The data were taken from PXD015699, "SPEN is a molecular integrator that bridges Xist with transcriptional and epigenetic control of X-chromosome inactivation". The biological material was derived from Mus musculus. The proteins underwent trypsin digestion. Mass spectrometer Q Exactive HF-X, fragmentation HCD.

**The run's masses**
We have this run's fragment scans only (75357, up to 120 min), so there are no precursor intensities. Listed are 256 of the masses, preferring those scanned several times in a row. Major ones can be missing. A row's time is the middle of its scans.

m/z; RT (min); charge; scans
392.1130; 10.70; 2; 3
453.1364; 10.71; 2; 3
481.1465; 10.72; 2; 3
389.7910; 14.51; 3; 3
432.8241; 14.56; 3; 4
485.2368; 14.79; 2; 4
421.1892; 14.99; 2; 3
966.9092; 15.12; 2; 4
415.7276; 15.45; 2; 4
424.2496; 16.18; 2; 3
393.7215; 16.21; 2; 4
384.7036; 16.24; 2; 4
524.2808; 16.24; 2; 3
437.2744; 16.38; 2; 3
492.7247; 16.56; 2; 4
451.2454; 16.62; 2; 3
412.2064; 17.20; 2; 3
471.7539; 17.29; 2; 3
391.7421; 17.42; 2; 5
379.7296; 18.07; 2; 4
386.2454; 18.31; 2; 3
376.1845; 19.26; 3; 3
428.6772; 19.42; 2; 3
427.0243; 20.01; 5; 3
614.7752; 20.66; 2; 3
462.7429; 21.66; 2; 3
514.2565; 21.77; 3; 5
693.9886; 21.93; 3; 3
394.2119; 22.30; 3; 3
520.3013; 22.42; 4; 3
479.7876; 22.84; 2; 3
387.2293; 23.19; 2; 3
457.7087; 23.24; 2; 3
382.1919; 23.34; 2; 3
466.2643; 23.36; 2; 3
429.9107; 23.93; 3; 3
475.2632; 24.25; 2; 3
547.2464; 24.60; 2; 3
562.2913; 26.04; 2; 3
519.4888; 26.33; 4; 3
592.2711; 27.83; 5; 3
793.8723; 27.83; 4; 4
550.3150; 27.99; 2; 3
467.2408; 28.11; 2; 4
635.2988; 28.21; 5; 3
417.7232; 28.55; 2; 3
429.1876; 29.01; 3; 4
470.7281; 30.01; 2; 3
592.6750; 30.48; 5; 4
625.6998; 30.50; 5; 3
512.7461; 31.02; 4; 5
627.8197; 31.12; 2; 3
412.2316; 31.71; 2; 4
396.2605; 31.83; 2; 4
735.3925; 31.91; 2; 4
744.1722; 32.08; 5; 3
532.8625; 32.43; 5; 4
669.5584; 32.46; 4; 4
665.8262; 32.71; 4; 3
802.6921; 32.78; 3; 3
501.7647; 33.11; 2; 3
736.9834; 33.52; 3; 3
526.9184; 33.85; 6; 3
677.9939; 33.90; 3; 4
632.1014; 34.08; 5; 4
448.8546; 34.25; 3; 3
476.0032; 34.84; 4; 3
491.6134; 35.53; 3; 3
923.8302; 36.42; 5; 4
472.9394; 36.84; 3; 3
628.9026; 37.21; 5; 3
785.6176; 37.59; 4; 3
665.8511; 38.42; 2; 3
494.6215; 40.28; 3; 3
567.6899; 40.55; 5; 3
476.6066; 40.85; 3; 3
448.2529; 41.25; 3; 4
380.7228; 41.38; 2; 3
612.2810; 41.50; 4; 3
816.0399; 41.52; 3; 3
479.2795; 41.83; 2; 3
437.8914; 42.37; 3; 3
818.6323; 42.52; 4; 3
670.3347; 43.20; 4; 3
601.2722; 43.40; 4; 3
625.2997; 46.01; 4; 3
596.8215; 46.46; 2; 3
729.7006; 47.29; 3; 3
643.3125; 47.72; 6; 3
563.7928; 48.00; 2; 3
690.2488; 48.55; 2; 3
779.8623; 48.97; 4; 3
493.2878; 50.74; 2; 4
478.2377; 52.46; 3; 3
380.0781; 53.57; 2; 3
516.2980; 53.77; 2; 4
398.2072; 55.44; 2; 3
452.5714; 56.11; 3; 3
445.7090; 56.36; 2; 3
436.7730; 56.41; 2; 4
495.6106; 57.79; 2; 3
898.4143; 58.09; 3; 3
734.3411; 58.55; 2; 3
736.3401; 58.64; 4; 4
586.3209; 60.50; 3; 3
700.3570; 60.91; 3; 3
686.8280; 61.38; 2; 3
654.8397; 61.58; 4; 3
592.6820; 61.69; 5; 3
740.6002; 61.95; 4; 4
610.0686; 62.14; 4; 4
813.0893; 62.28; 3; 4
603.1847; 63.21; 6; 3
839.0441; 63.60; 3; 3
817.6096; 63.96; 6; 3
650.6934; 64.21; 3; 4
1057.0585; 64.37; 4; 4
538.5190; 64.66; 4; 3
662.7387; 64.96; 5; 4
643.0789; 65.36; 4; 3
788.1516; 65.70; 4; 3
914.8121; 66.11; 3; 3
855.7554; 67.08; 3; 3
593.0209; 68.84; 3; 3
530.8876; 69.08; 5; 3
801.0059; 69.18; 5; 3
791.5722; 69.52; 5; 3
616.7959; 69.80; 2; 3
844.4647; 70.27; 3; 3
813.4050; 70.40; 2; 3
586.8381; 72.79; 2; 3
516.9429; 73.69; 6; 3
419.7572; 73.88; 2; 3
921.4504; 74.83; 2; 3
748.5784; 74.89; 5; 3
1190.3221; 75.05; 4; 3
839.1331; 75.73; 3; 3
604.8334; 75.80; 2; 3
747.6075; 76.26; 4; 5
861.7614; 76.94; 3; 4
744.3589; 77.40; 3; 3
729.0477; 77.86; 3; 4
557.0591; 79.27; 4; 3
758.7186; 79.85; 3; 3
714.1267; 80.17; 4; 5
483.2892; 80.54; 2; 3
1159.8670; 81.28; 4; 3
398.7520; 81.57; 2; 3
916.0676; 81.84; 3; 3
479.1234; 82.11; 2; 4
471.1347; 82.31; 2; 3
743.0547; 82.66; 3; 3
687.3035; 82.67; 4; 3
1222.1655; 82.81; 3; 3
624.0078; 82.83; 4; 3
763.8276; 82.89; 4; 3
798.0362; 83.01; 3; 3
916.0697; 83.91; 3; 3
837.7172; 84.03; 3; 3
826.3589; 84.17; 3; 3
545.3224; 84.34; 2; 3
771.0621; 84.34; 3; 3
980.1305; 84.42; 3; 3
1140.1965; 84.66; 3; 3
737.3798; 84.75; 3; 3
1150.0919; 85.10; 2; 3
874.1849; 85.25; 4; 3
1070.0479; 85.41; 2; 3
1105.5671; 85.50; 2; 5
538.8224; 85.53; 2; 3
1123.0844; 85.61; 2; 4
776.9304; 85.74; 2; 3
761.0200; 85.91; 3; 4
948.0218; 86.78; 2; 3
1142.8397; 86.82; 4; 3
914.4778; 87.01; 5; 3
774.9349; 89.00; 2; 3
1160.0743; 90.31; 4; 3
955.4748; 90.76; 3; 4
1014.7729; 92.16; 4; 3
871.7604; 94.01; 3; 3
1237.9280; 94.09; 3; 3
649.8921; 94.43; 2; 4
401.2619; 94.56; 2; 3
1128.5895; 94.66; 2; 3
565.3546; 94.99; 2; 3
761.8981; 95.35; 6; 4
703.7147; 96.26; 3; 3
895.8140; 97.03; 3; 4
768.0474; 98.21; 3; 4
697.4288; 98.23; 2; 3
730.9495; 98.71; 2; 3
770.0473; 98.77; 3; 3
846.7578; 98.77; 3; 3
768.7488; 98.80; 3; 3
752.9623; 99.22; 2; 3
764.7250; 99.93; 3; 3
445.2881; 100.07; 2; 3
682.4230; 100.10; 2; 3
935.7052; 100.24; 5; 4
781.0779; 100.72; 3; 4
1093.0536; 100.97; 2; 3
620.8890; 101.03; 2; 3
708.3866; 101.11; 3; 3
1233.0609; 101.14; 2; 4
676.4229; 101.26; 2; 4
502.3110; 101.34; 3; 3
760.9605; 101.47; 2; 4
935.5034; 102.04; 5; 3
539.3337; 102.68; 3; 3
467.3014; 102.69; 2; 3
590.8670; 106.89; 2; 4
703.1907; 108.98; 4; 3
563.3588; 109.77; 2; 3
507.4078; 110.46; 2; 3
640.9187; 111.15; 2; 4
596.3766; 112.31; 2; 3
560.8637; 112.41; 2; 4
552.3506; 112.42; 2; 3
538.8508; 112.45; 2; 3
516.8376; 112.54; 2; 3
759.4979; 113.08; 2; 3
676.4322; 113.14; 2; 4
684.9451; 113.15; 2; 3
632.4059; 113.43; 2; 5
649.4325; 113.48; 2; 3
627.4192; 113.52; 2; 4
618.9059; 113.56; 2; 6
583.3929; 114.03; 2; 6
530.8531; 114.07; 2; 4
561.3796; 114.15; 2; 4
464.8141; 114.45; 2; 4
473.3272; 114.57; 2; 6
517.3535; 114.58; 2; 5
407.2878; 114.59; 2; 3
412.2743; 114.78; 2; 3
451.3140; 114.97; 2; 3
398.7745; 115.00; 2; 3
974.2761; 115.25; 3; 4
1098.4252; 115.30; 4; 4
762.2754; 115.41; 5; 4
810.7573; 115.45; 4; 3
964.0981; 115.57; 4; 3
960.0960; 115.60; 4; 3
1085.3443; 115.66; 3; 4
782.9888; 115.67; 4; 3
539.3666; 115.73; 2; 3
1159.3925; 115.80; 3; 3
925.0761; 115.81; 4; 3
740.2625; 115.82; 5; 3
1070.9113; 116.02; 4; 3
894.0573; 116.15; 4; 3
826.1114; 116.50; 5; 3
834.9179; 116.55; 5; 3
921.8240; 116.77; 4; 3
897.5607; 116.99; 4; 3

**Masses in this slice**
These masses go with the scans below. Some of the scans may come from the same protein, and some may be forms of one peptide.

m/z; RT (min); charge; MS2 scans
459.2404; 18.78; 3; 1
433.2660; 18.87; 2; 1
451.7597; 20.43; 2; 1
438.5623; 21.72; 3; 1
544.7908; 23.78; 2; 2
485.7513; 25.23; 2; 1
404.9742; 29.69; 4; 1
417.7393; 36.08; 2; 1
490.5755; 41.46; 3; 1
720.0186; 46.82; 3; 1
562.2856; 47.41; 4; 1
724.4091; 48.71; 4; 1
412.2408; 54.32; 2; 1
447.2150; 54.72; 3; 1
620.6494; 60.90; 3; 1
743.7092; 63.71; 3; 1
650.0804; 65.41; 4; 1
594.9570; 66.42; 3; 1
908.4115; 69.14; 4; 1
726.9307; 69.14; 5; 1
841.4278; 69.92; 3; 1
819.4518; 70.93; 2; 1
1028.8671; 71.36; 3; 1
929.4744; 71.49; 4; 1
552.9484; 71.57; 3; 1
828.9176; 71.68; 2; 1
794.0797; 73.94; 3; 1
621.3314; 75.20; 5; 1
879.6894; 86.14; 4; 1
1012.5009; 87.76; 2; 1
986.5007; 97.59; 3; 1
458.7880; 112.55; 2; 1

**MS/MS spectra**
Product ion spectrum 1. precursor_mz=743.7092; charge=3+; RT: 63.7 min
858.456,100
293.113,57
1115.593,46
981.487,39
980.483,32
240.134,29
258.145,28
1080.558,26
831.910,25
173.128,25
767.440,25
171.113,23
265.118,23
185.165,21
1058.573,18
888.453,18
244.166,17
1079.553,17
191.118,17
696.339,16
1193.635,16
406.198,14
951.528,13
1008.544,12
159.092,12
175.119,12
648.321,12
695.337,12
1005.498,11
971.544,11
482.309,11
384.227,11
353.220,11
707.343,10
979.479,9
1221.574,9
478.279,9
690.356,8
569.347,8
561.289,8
Rank 1: TGRDLFSLDSEGPSPTSPPLR
Assignment confidence: 0.90
Protein: PAXIP1-associated glutamate-rich protein 1A (Pagr1a, Q99L02)
Ions assigned: 767.440 [y7] | 951.528 [y9] | 1008.544 [y10] | 175.119 [y1] | 1005.498 [b9] | 482.309 [y4] | 384.227 [y7^2] | 1221.574 [b11] | 690.356 [b6] | 569.347 [y5]

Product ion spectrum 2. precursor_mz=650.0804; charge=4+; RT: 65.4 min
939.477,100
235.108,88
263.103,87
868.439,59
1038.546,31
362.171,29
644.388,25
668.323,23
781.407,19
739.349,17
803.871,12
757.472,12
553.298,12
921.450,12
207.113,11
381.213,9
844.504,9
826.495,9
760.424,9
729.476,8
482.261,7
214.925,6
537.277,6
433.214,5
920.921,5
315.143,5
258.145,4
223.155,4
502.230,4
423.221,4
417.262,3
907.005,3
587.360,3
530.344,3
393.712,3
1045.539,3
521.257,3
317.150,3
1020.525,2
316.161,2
Rank 1: not identified
Some peaks fit a peptide that may have been co-isolated: DFVASIDATYAK, 2+, precursor 650.82. Ions: 263.103 [b2] | 362.171 [b3] | 381.213 [y3] | 482.261 [y4] | 553.298 [y5] | 668.323 [y6] | 781.407 [y7] | 868.439 [y8] | 939.477 [y9] | 1038.546 [y10]

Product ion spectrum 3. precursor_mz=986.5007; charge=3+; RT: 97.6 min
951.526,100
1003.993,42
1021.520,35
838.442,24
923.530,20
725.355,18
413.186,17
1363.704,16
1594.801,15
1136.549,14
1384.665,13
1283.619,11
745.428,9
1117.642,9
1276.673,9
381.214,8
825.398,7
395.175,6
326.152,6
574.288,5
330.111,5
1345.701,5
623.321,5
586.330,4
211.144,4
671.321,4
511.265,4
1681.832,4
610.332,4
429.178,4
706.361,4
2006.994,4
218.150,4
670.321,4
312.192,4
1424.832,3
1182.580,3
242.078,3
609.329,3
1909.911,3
Rank 1: DRPAAVDLLPPMSPLTFDPVSEEVYAK
Assignment confidence: 0.99
Protein: HAUS augmin-like complex, subunit 6 (Haus6, Q6NV99)
Ions assigned: 951.526 [b9] | 1003.993 [y18^2] | 1021.520 [y9] | 838.442 [b8] | 923.530 [a9] | 725.355 [b7] | 413.186 [internal PPMS] | 1363.704 [b13] | 1594.801 [y14] | 1136.549 [y10] | 1384.665 [y12] | 1283.619 [y11] | 1276.673 [b12] | 381.214 [y3] | 825.398 [y7] | 326.152 [internal PPM] | 574.288 [internal PLTFD] | 1345.701 [b13-H2O] | 623.321 [internal PPMSPL] | 211.144 [internal LP] | 511.265 [b5] | 1681.832 [y15] | 610.332 [b6] | 2006.994 [y18] | 218.150 [y2] | 312.192 [internal PLT] | 609.329 [y5] | 1909.911 [y17]

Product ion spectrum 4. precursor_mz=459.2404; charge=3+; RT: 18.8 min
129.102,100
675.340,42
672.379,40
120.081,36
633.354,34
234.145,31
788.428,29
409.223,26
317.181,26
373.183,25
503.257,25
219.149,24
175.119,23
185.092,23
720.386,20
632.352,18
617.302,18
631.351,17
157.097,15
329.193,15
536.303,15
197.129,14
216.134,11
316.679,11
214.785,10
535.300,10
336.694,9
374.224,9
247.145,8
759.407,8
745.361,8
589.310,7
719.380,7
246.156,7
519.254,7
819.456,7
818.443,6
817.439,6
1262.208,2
Rank 1: RSEPFQKEQAR
Assignment confidence: 0.99
Protein: HAUS augmin-like complex, subunit 6 (Haus6, Q6NV99)
Ions assigned: 120.081 [F immonium] | 373.183 [b3] | 503.257 [y4] | 175.119 [y1] | 617.302 [b5] | 631.351 [y5] | 759.407 [y6] | 745.361 [b6] | 589.310 [a5] | 246.156 [y2]

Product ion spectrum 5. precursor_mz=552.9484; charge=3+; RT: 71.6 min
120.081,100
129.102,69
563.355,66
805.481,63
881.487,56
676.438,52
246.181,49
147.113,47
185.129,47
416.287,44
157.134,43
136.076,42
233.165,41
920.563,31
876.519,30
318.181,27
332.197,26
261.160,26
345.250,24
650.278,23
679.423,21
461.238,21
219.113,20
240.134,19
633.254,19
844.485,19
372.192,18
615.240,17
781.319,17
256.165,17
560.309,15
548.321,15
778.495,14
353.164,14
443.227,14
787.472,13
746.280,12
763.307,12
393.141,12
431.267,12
Rank 1: EKYDNMAELFAVVK
Assignment confidence: 0.99
Protein: Vacuolar protein sorting-associated protein 28 homolog (Vps28, Q9D1C8)
Ions assigned: 120.081 [F immonium] | 129.102 [y1-H2O] | 563.355 [y5] | 805.481 [y7] | 676.438 [y6] | 246.181 [y2] | 147.113 [y1] | 416.287 [y4] | 136.076 [Y immonium] | 233.165 [internal LF-CO] | 876.519 [y8] | 318.181 [internal FAV] | 332.197 [internal LFA] | 261.160 [internal LF] | 345.250 [y3] | 650.278 [b5] | 461.238 [internal AELF] | 219.113 [internal FA] | 240.134 [b2-H2O] | 633.254 [b5-NH3] | 781.319 [b6] | 787.472 [y7-H2O] | 763.307 [b6-H2O] | 393.141 [internal YDN] | 431.267 [internal LFAV]

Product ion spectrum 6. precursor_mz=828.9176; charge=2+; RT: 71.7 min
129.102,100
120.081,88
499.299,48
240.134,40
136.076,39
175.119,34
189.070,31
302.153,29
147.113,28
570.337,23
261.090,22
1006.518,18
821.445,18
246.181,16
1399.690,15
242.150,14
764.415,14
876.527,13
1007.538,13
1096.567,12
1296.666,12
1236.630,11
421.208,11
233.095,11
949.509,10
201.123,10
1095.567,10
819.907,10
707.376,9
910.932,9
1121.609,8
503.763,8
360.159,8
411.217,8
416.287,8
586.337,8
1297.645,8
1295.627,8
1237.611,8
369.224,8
Same neutral mass as scan 5, at another charge and at about the same time. Shared peaks include that scan's y1, y2, y4 and y8.
Rank 1: EKYDNMAELFAVVK
Assignment confidence: 0.99
Protein: Vacuolar protein sorting-associated protein 28 homolog (Vps28, Q9D1C8)
Ions assigned: 129.102 [y1-H2O] | 120.081 [F immonium] | 240.134 [b2-H2O] | 136.076 [Y immonium] | 147.113 [y1] | 246.181 [y2] | 1399.690 [y12] | 876.527 [y8] | 1236.630 [y11] | 421.208 [b3] | 819.907 [precursor-H2O^2] | 1121.609 [y10] | 416.287 [y4]

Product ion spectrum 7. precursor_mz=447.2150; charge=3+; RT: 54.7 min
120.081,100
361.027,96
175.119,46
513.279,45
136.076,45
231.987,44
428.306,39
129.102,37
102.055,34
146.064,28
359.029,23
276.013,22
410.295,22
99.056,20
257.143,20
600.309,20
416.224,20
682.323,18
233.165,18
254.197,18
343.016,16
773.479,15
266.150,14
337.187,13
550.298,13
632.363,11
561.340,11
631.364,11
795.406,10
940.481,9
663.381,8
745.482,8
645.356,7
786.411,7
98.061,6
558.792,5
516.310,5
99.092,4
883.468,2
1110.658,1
Rank 1: [Acetyl]-MEPGPSVSPGPSR
Assignment confidence: 0.99
Protein: E3 ubiquitin-protein ligase TRIM35 (Trim35, Q8C006)
Ions assigned: 175.119 [y1] | 513.279 [y5] | 102.055 [E immonium] | 146.064 [a1] | 257.143 [y5^2] | 600.309 [y6] | 416.224 [y4] | 940.481 [y10] | 786.411 [y8] | 883.468 [y9]

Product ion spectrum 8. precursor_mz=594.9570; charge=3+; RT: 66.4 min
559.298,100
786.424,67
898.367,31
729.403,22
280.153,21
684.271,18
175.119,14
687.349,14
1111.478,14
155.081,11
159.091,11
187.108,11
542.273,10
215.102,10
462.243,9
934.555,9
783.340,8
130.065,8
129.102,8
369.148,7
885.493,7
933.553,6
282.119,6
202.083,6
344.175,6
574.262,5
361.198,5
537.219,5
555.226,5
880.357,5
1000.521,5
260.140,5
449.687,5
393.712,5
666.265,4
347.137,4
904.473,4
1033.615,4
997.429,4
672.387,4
Rank 1: GSHSWEVDVGGLPTWR
Assignment confidence: 0.99
Protein: E3 ubiquitin-protein ligase TRIM35 (Trim35, Q8C006)
Ions assigned: 559.298 [y4] | 786.424 [y7] | 898.367 [b8] | 729.403 [y6] | 280.153 [y4^2] | 684.271 [b6] | 175.119 [y1] | 1111.478 [b11] | 159.091 [W immonium] | 187.108 [internal VD-CO] | 542.273 [y4-NH3] | 215.102 [internal VD] | 462.243 [y3] | 783.340 [b7] | 369.148 [b4] | 885.493 [y8] | 282.119 [b3] | 361.198 [y2] | 537.219 [b5-H2O] | 555.226 [b5] | 880.357 [b8-H2O] | 1000.521 [y9] | 449.687 [b8^2] | 393.712 [y7^2] | 666.265 [b6-H2O] | 997.429 [b9] | 672.387 [y5]

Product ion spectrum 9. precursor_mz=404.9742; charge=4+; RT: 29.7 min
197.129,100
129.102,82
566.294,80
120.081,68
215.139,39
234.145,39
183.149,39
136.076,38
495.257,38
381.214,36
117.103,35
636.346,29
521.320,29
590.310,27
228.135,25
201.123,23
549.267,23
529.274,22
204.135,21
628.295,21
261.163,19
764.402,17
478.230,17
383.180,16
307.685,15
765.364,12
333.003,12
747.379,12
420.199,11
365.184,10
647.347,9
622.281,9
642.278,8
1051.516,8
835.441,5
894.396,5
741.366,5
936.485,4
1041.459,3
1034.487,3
Rank 1: VQPIKDTAQDFRAK
Assignment confidence: 0.99
Protein: E3 ubiquitin-protein ligase TRIM35 (Trim35, Q8C006)
Ions assigned: 129.102 [y1-H2O] | 120.081 [F immonium] | 636.346 [y5] | 521.320 [y4] | 590.310 [y10^2] | 228.135 [b2] | 201.123 [y2-NH3] | 261.163 [y4^2] | 764.402 [y6] | 747.379 [y6-NH3] | 1051.516 [y9] | 835.441 [y7] | 936.485 [y8] | 1034.487 [y9-NH3]

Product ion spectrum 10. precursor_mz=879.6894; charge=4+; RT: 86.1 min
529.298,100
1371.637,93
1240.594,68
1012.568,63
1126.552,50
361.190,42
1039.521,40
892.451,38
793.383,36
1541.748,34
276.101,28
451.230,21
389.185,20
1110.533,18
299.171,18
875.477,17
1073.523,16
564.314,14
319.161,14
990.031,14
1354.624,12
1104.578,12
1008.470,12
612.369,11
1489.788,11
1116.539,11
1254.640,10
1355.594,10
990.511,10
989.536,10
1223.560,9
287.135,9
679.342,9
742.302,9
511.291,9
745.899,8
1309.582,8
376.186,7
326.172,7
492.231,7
Rank 1: AVQADDAHTVWDTQDLFIDYAKPSSLVPLDGK
Assignment confidence: 0.90
Protein: HAUS augmin-like complex, subunit 6 (Haus6, Q6NV99)
Ions assigned: 529.298 [y5] | 1012.568 [y10] | 299.171 [b3] | 875.477 [y16^2] | 319.161 [y3] | 990.031 [y18^2+i] | 1008.470 [b10] | 1489.788 [y14] | 1254.640 [y22^2] | 989.536 [y18^2] | 511.291 [y5-H2O] | 1309.582 [b12] | 376.186 [internal DLF] | 326.172 [internal PLD]

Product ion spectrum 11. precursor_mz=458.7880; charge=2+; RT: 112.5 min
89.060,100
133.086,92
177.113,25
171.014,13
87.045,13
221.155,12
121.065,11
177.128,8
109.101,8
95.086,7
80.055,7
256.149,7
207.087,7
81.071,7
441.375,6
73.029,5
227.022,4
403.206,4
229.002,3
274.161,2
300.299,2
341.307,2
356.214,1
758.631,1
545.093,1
Rank 1: not identified

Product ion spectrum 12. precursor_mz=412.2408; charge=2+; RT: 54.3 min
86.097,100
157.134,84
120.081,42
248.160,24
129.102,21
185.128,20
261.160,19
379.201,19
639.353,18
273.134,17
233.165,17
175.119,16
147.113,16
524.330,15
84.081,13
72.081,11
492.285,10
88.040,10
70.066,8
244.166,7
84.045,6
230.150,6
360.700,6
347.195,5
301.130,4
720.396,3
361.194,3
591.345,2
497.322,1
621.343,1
Rank 1: ALFLMTK
Assignment confidence: 0.99
Protein: Mitogen-activated protein kinase kinase kinase kinase 3 (Map4k3, Q99JP0)
Ions assigned: 86.097 [L/I immonium] | 157.134 [a2] | 120.081 [F immonium] | 248.160 [y2] | 129.102 [y1-H2O] | 185.128 [b2] | 261.160 [internal LF] | 379.201 [y3] | 639.353 [y5] | 233.165 [internal LF-CO] | 147.113 [y1] | 84.081 [K-NH3 immonium] | 492.285 [y4] | 230.150 [y2-H2O] | 361.194 [y3-H2O] | 621.343 [y5-H2O]

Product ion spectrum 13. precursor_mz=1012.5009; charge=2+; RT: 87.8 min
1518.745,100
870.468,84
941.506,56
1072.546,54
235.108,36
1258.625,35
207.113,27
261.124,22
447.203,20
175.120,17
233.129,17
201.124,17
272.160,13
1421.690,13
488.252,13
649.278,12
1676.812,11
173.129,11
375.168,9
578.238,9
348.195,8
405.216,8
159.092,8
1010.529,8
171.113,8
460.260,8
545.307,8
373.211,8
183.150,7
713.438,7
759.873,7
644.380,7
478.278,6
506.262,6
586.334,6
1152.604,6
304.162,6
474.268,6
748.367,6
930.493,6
Rank 1: SFIGTPYWMAPEVAAVER
Assignment confidence: 0.99
Protein: Mitogen-activated protein kinase kinase kinase kinase 3 (Map4k3, Q99JP0) (or a close relative)
Ions assigned: 1518.745 [y13] | 870.468 [y8] | 941.506 [y9] | 1072.546 [y10] | 235.108 [b2] | 1258.625 [y11] | 207.113 [a2] | 261.124 [internal PY] | 447.203 [internal PYW] | 175.120 [y1] | 233.129 [internal PY-CO] | 272.160 [internal IGT] | 1421.690 [y12] | 488.252 [b5-H2O] | 649.278 [internal PYWMA] | 1676.812 [y15] | 348.195 [b3] | 405.216 [b4] | 159.092 [W immonium] | 171.113 [internal IG] | 545.307 [y5] | 759.873 [y13^2] | 644.380 [y6] | 506.262 [b5] | 304.162 [y2] | 474.268 [y4] | 748.367 [b7-H2O]

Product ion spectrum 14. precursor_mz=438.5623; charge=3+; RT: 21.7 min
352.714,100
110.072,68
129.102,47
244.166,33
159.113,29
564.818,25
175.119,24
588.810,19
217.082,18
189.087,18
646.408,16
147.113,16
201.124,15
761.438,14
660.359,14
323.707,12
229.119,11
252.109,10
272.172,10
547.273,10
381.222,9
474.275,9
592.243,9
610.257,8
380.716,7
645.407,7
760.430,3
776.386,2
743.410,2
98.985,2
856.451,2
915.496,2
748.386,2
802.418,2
Rank 1: HNDKDYRLPR
Assignment confidence: 0.99
Protein: WW domain-containing adapter protein with coiled-coil (Wac, Q924H7)
Ions assigned: 352.714 [y5^2] | 110.072 [H immonium] | 175.119 [y1] | 588.810 [y9^2] | 252.109 [b2] | 272.172 [y2] | 474.275 [y7^2] | 592.243 [b5-H2O] | 610.257 [b5] | 802.418 [y6-NH3]

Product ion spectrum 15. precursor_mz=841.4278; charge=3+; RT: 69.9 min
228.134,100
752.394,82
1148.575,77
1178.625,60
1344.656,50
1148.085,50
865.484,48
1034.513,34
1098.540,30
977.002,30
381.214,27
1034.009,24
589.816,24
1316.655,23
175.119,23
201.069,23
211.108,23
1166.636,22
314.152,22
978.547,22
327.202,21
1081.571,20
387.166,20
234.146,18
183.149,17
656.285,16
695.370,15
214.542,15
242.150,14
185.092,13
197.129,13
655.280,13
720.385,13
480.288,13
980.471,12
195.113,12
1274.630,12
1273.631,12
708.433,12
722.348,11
Rank 1: VQVENPERFSSAPCLLGSQVFSK
Assignment confidence: 0.99
Protein: E3 ubiquitin-protein ligase TRIM35 (Trim35, Q8C006)
Ions assigned: 228.134 [b2] | 752.394 [y7] | 1178.625 [y11] | 1344.656 [b12] | 1148.085 [y21^2] | 865.484 [y8] | 1034.513 [y19^2+i] | 1098.540 [y20^2] | 977.002 [y18^2] | 381.214 [y3] | 1034.009 [y19^2] | 589.816 [y11^2] | 1316.655 [a12] | 201.069 [internal PC] | 211.108 [b2-NH3] | 314.152 [internal PCL] | 327.202 [b3] | 1081.571 [y10] | 234.146 [y2] | 695.370 [y6] | 480.288 [y4] | 1274.630 [b11+i] | 1273.631 [b11]

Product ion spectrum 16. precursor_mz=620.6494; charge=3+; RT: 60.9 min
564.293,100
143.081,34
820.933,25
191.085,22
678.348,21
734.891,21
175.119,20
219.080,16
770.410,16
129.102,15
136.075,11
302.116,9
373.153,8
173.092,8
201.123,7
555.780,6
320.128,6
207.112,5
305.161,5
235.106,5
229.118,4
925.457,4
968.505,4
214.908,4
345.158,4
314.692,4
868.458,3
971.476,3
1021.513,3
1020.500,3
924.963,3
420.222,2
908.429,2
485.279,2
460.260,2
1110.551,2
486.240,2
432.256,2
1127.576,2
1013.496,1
Rank 1: SMTALLDPAQIEERER as its M+1 isotope
Assignment confidence: 0.90
Protein: Coiled-coil domain-containing protein 66 (Ccdc66, Q6NS45)
Ions assigned: 564.293 [y9^2] | 820.933 [y14^2] | 191.085 [a2] | 678.348 [y11^2] | 734.891 [y12^2] | 175.119 [y1] | 219.080 [b2] | 770.410 [y13^2] | 302.116 [b3-H2O] | 373.153 [b4-H2O] | 173.092 [internal TA] | 201.123 [internal LD-CO] | 555.780 [y9-NH3^2] | 320.128 [b3] | 229.118 [internal LD] | 460.260 [y3] | 1110.551 [y9-NH3] | 486.240 [b5-H2O] | 1127.576 [y9] | 1013.496 [y8-NH3]

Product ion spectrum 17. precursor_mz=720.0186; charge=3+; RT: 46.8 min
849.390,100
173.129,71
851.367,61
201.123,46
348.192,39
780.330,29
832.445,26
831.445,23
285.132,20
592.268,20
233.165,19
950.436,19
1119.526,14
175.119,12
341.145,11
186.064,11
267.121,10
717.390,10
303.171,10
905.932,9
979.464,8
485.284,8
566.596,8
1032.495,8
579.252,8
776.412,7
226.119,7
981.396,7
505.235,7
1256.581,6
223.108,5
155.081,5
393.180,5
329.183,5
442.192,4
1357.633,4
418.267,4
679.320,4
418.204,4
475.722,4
Rank 1: SIFIPQDTHSAEDGNQGTIK
Assignment confidence: 0.90
Protein: Mitogen-activated protein kinase kinase kinase kinase 3 (Map4k3, Q99JP0)
Ions assigned: 849.390 [y16^2] | 173.129 [a2] | 201.123 [b2] | 348.192 [b3] | 1119.526 [y11] | 341.145 [internal PQD] | 717.390 [y7] | 905.932 [y17^2] | 979.464 [y18^2] | 1032.495 [y10] | 579.252 [internal PQDTH] | 226.119 [internal PQ] | 1256.581 [y12] | 442.192 [internal PQDT] | 1357.633 [y13] | 418.267 [y4] | 679.320 [y13^2]

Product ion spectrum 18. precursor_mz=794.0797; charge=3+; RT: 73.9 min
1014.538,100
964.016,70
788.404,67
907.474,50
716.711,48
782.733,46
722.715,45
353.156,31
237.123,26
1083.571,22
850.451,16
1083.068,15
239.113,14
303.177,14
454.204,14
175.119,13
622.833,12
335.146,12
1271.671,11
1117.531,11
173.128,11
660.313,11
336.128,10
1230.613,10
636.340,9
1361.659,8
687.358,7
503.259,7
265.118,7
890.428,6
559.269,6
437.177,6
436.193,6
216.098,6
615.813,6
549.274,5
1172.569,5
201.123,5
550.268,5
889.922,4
Rank 1: TNHTLNNLVETLLREEAEGAR
Assignment confidence: 0.99
Protein: E3 ubiquitin-protein ligase TRIM35 (Trim35, Q8C006)
Ions assigned: 1014.538 [y18^2] | 964.016 [y17^2] | 788.404 [precursor-NH3^3] | 907.474 [y16^2] | 353.156 [b3] | 1083.571 [y19^2+i] | 850.451 [y15^2] | 1083.068 [y19^2] | 239.113 [internal HT] | 303.177 [y3] | 454.204 [b4] | 175.119 [y1] | 622.833 [y11^2] | 335.146 [b3-H2O] | 336.128 [b3-NH3] | 687.358 [y12^2] | 503.259 [y5] | 437.177 [b4-NH3] | 436.193 [b4-H2O] | 216.098 [b2] | 549.274 [b5-H2O]

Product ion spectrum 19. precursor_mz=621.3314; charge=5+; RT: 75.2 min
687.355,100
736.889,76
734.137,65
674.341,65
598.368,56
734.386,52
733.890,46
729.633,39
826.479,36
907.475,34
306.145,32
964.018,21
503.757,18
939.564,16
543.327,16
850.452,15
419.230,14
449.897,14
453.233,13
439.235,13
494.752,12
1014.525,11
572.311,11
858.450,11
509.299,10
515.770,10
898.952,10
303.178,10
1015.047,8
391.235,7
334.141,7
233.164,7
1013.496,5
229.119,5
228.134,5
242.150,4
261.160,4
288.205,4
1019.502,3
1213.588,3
Compared with scan 18, the neutral mass is about 722.40 Da heavier. The peaks in common include that scan's y3, y12^2, y15^2, y16^2 and y17^2.
Rank 1: AVPGELRTNHTLNNLVETLLREEAEGAR
Assignment confidence: 0.90
Protein: E3 ubiquitin-protein ligase TRIM35 (Trim35, Q8C006)
Ions assigned: 687.355 [y12^2] | 736.889 [y13^2] | 907.475 [y16^2] | 964.018 [y17^2] | 850.452 [y15^2] | 572.311 [y10^2] | 515.770 [y9^2] | 303.178 [y3] | 1013.496 [y9-NH3]

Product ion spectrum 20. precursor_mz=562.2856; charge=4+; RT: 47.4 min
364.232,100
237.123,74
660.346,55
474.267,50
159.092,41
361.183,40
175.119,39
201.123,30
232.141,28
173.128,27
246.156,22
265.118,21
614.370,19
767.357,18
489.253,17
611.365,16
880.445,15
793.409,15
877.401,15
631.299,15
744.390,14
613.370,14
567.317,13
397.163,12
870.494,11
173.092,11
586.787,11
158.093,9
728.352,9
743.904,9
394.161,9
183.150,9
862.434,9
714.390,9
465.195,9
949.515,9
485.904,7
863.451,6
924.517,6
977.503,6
Rank 1: TYEAIAKHNEVQTTWLEGR
Assignment confidence: 0.99
Protein: E3 ubiquitin-protein ligase TRIM35 (Trim35, Q8C006)
Ions assigned: 237.123 [a2] | 660.346 [y5] | 474.267 [y4] | 159.092 [W immonium] | 361.183 [y3] | 175.119 [y1] | 232.141 [y2] | 265.118 [b2] | 158.093 [y1-NH3] | 394.161 [b3] | 862.434 [y7] | 465.195 [b4]

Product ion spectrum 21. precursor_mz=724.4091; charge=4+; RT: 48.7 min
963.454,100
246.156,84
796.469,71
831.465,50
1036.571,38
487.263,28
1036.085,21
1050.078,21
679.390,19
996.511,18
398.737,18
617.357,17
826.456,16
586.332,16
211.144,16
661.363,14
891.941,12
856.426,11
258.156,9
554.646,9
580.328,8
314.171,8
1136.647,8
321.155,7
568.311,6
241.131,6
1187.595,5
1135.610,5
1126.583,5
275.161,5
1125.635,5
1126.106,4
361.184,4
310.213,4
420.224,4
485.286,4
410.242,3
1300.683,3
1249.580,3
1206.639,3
Rank 1: TRPPPPPSTLLRPHNPPGSVPIVPQSR
Assignment confidence: 0.90
Protein: Zinc finger protein 48 (Znf48, Q3US17)
Ions assigned: 796.469 [y7] | 831.465 [b15^2] | 487.263 [y4] | 1050.078 [b20^2] | 398.737 [y7^2] | 617.357 [y12^2] | 586.332 [y5] | 258.156 [b2] | 554.646 [b15^3] | 1136.647 [y11] | 241.131 [b2-NH3] | 275.161 [b5^2] | 310.213 [internal VPI]

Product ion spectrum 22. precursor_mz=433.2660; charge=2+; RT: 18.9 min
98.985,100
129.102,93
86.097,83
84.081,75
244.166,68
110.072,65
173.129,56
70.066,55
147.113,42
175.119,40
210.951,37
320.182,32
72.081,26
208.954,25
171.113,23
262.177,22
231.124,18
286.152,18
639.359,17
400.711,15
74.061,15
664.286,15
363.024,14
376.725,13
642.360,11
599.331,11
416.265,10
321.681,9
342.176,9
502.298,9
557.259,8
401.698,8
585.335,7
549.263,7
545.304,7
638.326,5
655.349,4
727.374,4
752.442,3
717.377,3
Rank 1: unknown

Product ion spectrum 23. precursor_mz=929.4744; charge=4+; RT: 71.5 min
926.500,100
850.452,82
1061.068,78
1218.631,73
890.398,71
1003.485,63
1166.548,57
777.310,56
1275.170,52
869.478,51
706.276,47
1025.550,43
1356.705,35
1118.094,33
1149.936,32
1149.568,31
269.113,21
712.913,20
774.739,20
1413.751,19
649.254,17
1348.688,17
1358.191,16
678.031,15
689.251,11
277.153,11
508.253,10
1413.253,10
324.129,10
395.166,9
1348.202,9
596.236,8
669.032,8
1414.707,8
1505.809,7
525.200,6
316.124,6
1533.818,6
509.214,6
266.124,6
Rank 1: LLGSDRVVVLESRPTDNPTANSNLYILAGHENSY
Assignment confidence: 0.90
Protein: Mitogen-activated protein kinase kinase kinase kinase 3 (Map4k3, Q99JP0)
Ions assigned: 926.500 [b17^2] | 850.452 [b24^3] | 1061.068 [b20^2] | 1218.631 [b23^2] | 890.398 [y8] | 1003.485 [y9] | 1166.548 [y10] | 777.310 [y7] | 1275.170 [b24^2] | 869.478 [b16^2] | 706.276 [y6] | 1025.550 [b19^2] | 1356.705 [b25^2] | 1118.094 [b21^2] | 269.113 [y2] | 712.913 [b13^2] | 774.739 [b22^3] | 1413.751 [b26^2+i] | 649.254 [y5] | 689.251 [y6-NH3] | 277.153 [internal LY] | 1413.253 [b26^2] | 324.129 [internal GHE] | 395.166 [internal AGHE] | 1348.202 [b25-NH3^2] | 316.124 [y5-H2O^2] | 1533.818 [b29^2] | 266.124 [internal AGH]

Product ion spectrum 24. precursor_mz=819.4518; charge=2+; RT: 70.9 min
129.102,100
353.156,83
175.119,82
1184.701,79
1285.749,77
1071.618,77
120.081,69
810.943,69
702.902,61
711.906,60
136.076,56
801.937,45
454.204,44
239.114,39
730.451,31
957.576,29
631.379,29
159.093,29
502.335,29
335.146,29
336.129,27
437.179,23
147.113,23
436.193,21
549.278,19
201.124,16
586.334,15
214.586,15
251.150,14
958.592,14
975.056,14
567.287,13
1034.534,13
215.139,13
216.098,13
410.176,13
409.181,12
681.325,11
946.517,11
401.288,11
Against scan 18, the neutral mass is about 742.33 Da lighter. Recurring here: that scan's b2, b3, b4 and y1. Moved by the same mass, divided by the ion's charge: scan 18's y19^2 to 711.906 (y12^2 here).
Rank 1: TNHTLNNLVETLLR
Assignment confidence: 0.99
Protein: E3 ubiquitin-protein ligase TRIM35 (Trim35, Q8C006)
Ions assigned: 353.156 [b3] | 175.119 [y1] | 1184.701 [y10] | 1285.749 [y11] | 1071.618 [y9] | 810.943 [precursor-NH3^2] | 702.902 [y12-H2O^2] | 711.906 [y12^2] | 454.204 [b4] | 239.114 [internal HT] | 730.451 [y6] | 957.576 [y8] | 631.379 [y5] | 502.335 [y4] | 335.146 [b3-H2O] | 336.129 [b3-NH3] | 437.179 [b4-NH3] | 436.193 [b4-H2O] | 549.278 [b5-H2O] | 567.287 [b5] | 215.139 [internal TL] | 216.098 [b2] | 401.288 [y3]

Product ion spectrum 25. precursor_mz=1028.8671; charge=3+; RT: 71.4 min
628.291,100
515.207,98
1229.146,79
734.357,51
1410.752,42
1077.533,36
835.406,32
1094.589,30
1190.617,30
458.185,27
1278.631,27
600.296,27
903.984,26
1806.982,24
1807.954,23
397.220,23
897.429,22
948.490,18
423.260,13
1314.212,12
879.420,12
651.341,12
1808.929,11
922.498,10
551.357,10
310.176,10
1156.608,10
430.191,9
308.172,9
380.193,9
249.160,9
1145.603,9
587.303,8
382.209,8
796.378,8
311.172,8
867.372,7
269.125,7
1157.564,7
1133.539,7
Rank 1: [Acetyl]-MFHGIPATPGVGAPGNKPELYEEVKLYK
Assignment confidence: 0.90
Protein: Vacuolar protein sorting-associated protein 28 homolog (Vps28, Q9D1C8)
Ions assigned: 628.291 [b5] | 515.207 [b4] | 1229.146 [y23^2] | 1410.752 [y11] | 1094.589 [y20^2] | 458.185 [b3] | 1278.631 [b13] | 600.296 [a5] | 903.984 [y15^2] | 397.220 [internal PGNK] | 897.429 [b8] | 423.260 [y3] | 1314.212 [y25^2] | 879.420 [b8-H2O] | 551.357 [y4] | 310.176 [y2] | 430.191 [a3] | 308.172 [internal HGI] | 382.209 [internal PGVGA] | 796.378 [b7] | 311.172 [internal PGVG] | 269.125 [internal PGN]

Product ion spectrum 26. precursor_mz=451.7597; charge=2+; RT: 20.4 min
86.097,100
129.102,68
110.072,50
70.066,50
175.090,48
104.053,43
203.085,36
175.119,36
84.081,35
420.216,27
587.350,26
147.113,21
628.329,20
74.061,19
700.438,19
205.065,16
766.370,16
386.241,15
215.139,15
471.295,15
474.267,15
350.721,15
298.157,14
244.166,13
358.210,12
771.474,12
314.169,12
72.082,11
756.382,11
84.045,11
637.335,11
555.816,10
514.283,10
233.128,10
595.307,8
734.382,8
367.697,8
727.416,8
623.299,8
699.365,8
Rank 1: MALTKNPK
Assignment confidence: 0.99
Protein: Mitogen-activated protein kinase kinase kinase kinase 3 (Map4k3, Q99JP0)
Ions assigned: 86.097 [L/I immonium] | 129.102 [y1-H2O] | 70.066 [P immonium] | 175.090 [a2] | 104.053 [M immonium] | 203.085 [b2] | 84.081 [K-NH3 immonium] | 587.350 [y5] | 147.113 [y1] | 74.061 [T immonium] | 700.438 [y6] | 386.241 [y7^2] | 215.139 [internal LT] | 350.721 [y6^2] | 298.157 [b3-H2O] | 244.166 [y2] | 358.210 [y3] | 771.474 [y7]

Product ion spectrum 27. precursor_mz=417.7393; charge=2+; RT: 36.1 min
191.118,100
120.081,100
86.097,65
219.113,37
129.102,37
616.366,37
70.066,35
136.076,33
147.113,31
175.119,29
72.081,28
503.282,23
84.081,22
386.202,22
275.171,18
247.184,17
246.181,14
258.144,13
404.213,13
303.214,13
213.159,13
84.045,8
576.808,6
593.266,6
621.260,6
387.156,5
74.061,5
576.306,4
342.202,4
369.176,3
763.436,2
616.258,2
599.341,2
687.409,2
Rank 1: AFLVEQK
Assignment confidence: 0.99
Protein: HAUS augmin-like complex, subunit 6 (Haus6, Q6NV99)
Ions assigned: 191.118 [a2] | 120.081 [F immonium] | 86.097 [L/I immonium] | 219.113 [b2] | 129.102 [y1-H2O] | 616.366 [y5] | 147.113 [y1] | 72.081 [V immonium] | 503.282 [y4] | 84.081 [K-NH3 immonium] | 386.202 [y3-H2O] | 275.171 [y2] | 258.144 [y2-NH3] | 404.213 [y3] | 213.159 [internal LV] | 84.045 [E-H2O immonium] | 342.202 [internal LVE] | 763.436 [y6] | 599.341 [y5-NH3]

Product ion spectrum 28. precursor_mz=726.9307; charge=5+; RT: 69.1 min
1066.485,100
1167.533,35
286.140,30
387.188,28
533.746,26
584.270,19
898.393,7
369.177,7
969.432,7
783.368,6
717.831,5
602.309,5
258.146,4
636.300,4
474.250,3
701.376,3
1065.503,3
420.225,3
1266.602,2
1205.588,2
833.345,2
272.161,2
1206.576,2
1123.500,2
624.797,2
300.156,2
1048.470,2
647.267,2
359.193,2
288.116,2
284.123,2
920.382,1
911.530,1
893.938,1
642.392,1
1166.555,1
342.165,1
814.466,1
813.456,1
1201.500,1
Rank 1: SGFWYLCRTQGVDGDHCM[Oxidation]TSDTATAPLVQAMPR
Assignment confidence: 0.60
Close rivals: something else 0.40
Protein: E3 ubiquitin-protein ligase TRIM35 (Trim35, Q8C006), if the peptide is right
Ions assigned: 602.309 [y5] | 474.250 [y4] | 701.376 [y6] | 911.530 [y8] | 814.466 [y7]

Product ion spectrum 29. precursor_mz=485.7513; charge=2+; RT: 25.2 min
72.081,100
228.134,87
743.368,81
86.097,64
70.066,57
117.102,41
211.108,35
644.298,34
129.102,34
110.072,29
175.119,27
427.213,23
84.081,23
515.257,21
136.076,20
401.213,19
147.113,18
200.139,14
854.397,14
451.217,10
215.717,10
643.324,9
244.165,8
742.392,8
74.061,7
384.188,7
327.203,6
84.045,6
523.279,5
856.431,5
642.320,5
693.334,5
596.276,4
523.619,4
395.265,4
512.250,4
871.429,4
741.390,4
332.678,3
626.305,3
Rank 1: VQVENPER
Assignment confidence: 0.99
Protein: E3 ubiquitin-protein ligase TRIM35 (Trim35, Q8C006)
Ions assigned: 72.081 [V immonium] | 228.134 [b2] | 743.368 [y6] | 70.066 [P immonium] | 211.108 [b2-NH3] | 644.298 [y5] | 175.119 [y1] | 427.213 [y7-H2O^2] | 515.257 [y4] | 401.213 [y3] | 200.139 [a2] | 854.397 [y7-NH3] | 384.188 [y3-NH3] | 327.203 [b3] | 84.045 [E-H2O immonium] | 871.429 [y7]

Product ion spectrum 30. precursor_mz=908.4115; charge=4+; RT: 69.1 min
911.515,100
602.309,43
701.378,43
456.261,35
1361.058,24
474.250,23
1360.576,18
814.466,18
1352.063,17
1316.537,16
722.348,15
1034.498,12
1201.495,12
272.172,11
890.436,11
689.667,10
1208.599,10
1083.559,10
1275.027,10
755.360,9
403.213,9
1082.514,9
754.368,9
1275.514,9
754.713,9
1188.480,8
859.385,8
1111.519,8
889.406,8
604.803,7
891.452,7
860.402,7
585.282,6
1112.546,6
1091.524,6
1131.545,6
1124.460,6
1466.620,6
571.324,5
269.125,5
Rank 1: SGFWYLCRTQGVDGDHCM[Oxidation]TSDTATAPLVQAMPR
Assignment confidence: 0.90
Protein: E3 ubiquitin-protein ligase TRIM35 (Trim35, Q8C006)
Ions assigned: 911.515 [y8] | 602.309 [y5] | 701.378 [y6] | 456.261 [y8^2] | 474.250 [y4] | 1360.576 [b25^2] | 814.466 [y7] | 1352.063 [b25-NH3^2] | 1316.537 [b24-NH3^2] | 272.172 [y2] | 403.213 [y3] | 1188.480 [b21^2] | 585.282 [y5-NH3]

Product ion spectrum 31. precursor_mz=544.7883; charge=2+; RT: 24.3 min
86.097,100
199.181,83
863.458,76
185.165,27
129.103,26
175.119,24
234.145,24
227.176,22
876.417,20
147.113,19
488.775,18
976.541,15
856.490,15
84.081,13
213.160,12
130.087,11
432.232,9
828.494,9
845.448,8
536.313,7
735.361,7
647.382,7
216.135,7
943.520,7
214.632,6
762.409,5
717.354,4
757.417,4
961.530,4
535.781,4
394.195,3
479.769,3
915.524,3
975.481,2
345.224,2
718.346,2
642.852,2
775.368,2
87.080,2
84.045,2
Rank 1: IVGGQDSSLGR
Assignment confidence: 0.90
Protein: Serine protease hepsin (Hpn, O35453)
Ions assigned: 86.097 [L/I immonium] | 185.165 [a2] | 175.119 [y1] | 876.417 [y9] | 213.160 [b2] | 535.781 [precursor-H2O^2] | 975.481 [y10] | 345.224 [y3] | 84.045 [Q-NH3 immonium]
Further peaks fit a co-eluting peptide: IITDRTGVSK, 2+, precursor 545.32. Ions: 147.113 [y1] | 227.176 [b2] | 234.145 [y2] | 647.382 [y6] | 757.417 [b7] | 762.409 [y7] | 856.490 [b8] | 863.458 [y8] | 943.520 [b9] | 976.541 [y9]

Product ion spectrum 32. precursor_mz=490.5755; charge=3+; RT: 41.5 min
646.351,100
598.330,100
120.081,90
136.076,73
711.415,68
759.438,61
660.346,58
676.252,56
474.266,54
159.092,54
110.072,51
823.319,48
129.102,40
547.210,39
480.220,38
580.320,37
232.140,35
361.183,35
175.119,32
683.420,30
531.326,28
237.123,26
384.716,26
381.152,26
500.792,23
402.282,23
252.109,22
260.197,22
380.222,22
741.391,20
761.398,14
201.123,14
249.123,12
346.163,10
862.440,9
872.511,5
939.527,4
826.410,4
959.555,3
Against scan 20, the neutral mass is about 776.41 Da lighter. Recurring here: scan 20's y1, y2, y3, y4, y5 and y7.
Rank 1: HNEVQTTWLEGR
Assignment confidence: 0.99
Protein: E3 ubiquitin-protein ligase TRIM35 (Trim35, Q8C006)
Ions assigned: 660.346 [y5] | 474.266 [y4] | 159.092 [W immonium] | 110.072 [H immonium] | 480.220 [b4] | 232.140 [y2] | 361.183 [y3] | 175.119 [y1] | 381.152 [b3] | 252.109 [b2] | 761.398 [y6] | 346.163 [b6-H2O^2] | 862.440 [y7]
Further peaks fit a co-eluting peptide: SRPVASILDEVRK, 3+, precursor 490.62. Ions: 402.282 [y3] | 531.326 [y4] | 598.330 [b6] | 646.351 [y5] | 711.415 [b7] | 759.438 [y6] | 939.527 [b9] | 959.555 [y8]

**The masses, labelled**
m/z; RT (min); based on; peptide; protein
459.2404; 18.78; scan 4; RSEPFQKEQAR; Haus6
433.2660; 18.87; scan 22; unlabelled; -
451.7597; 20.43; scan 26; MALTKNPK; Map4k3
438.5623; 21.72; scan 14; HNDKDYRLPR; Wac
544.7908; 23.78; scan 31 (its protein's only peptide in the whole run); IVGGQDSSLGR; Hpn (rests on one peptide)
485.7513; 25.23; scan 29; VQVENPER; Trim35
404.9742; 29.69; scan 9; VQPIKDTAQDFRAK; Trim35
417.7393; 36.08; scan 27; AFLVEQK; Haus6
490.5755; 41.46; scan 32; HNEVQTTWLEGR; Trim35
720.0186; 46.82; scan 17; SIFIPQDTHSAEDGNQGTIK; Map4k3
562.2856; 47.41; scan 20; TYEAIAKHNEVQTTWLEGR; Trim35
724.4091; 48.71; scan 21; TRPPPPPSTLLRPHNPPGSVPIVPQSR; Znf48
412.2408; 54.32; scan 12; ALFLMTK; Map4k3
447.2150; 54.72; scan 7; [Acetyl]-MEPGPSVSPGPSR; Trim35
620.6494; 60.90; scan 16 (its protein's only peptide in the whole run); SMTALLDPAQIEERER as its M+1 isotope; Ccdc66 (rests on one peptide)
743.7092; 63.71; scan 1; TGRDLFSLDSEGPSPTSPPLR; Pagr1a
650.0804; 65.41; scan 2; unlabelled; -
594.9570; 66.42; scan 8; GSHSWEVDVGGLPTWR; Trim35
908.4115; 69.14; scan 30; SGFWYLCRTQGVDGDHCM[Oxidation]TSDTATAPLVQAMPR; Trim35
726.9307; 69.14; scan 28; SGFWYLCRTQGVDGDHCM[Oxidation]TSDTATAPLVQAMPR (uncertain); Trim35, if the peptide is right
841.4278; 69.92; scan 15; VQVENPERFSSAPCLLGSQVFSK; Trim35
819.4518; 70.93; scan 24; TNHTLNNLVETLLR; Trim35
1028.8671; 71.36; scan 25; [Acetyl]-MFHGIPATPGVGAPGNKPELYEEVKLYK; Vps28
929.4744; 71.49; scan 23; LLGSDRVVVLESRPTDNPTANSNLYILAGHENSY; Map4k3
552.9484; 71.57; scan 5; EKYDNMAELFAVVK; Vps28
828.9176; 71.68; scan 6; EKYDNMAELFAVVK; Vps28
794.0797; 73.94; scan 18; TNHTLNNLVETLLREEAEGAR; Trim35
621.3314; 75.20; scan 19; AVPGELRTNHTLNNLVETLLREEAEGAR; Trim35
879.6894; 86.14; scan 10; AVQADDAHTVWDTQDLFIDYAKPSSLVPLDGK; Haus6
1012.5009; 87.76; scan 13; SFIGTPYWMAPEVAAVER; Map4k3 (or a close relative)
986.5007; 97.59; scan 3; DRPAAVDLLPPMSPLTFDPVSEEVYAK; Haus6
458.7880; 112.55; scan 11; unlabelled; -

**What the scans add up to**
- Scans 3, 4, 10 and 27: 4 peptides of HAUS augmin-like complex, subunit 6 (Haus6, Q6NV99). These scans cover residues 393-419, 527-537, 854-885 and 894-900 of its 933 residues.
- Scans 5, 6 and 25: 2 peptides of Vacuolar protein sorting-associated protein 28 homolog (Vps28, Q9D1C8). These scans cover residues 1-28 and 34-47 of its 221 residues.
- Scans 7, 8, 9, 15, 18, 19, 20, 24, 29, 30 and 32: 11 peptides of E3 ubiquitin-protein ligase TRIM35 (Trim35, Q8C006). These scans cover residues 1-13, 64-91, 134-147, 168-186, 331-369 and 402-434 of its 501 residues. Scan 28 may belong here too.
- Scans 12, 13, 17, 23 and 26: 5 peptides of Mitogen-activated protein kinase kinase kinase kinase 3 (Map4k3, Q99JP0). These scans cover residues 170-187, 222-228, 252-259, 441-460 and 861-894 of its 894 residues. 1 of the peptides could also come from a close relative.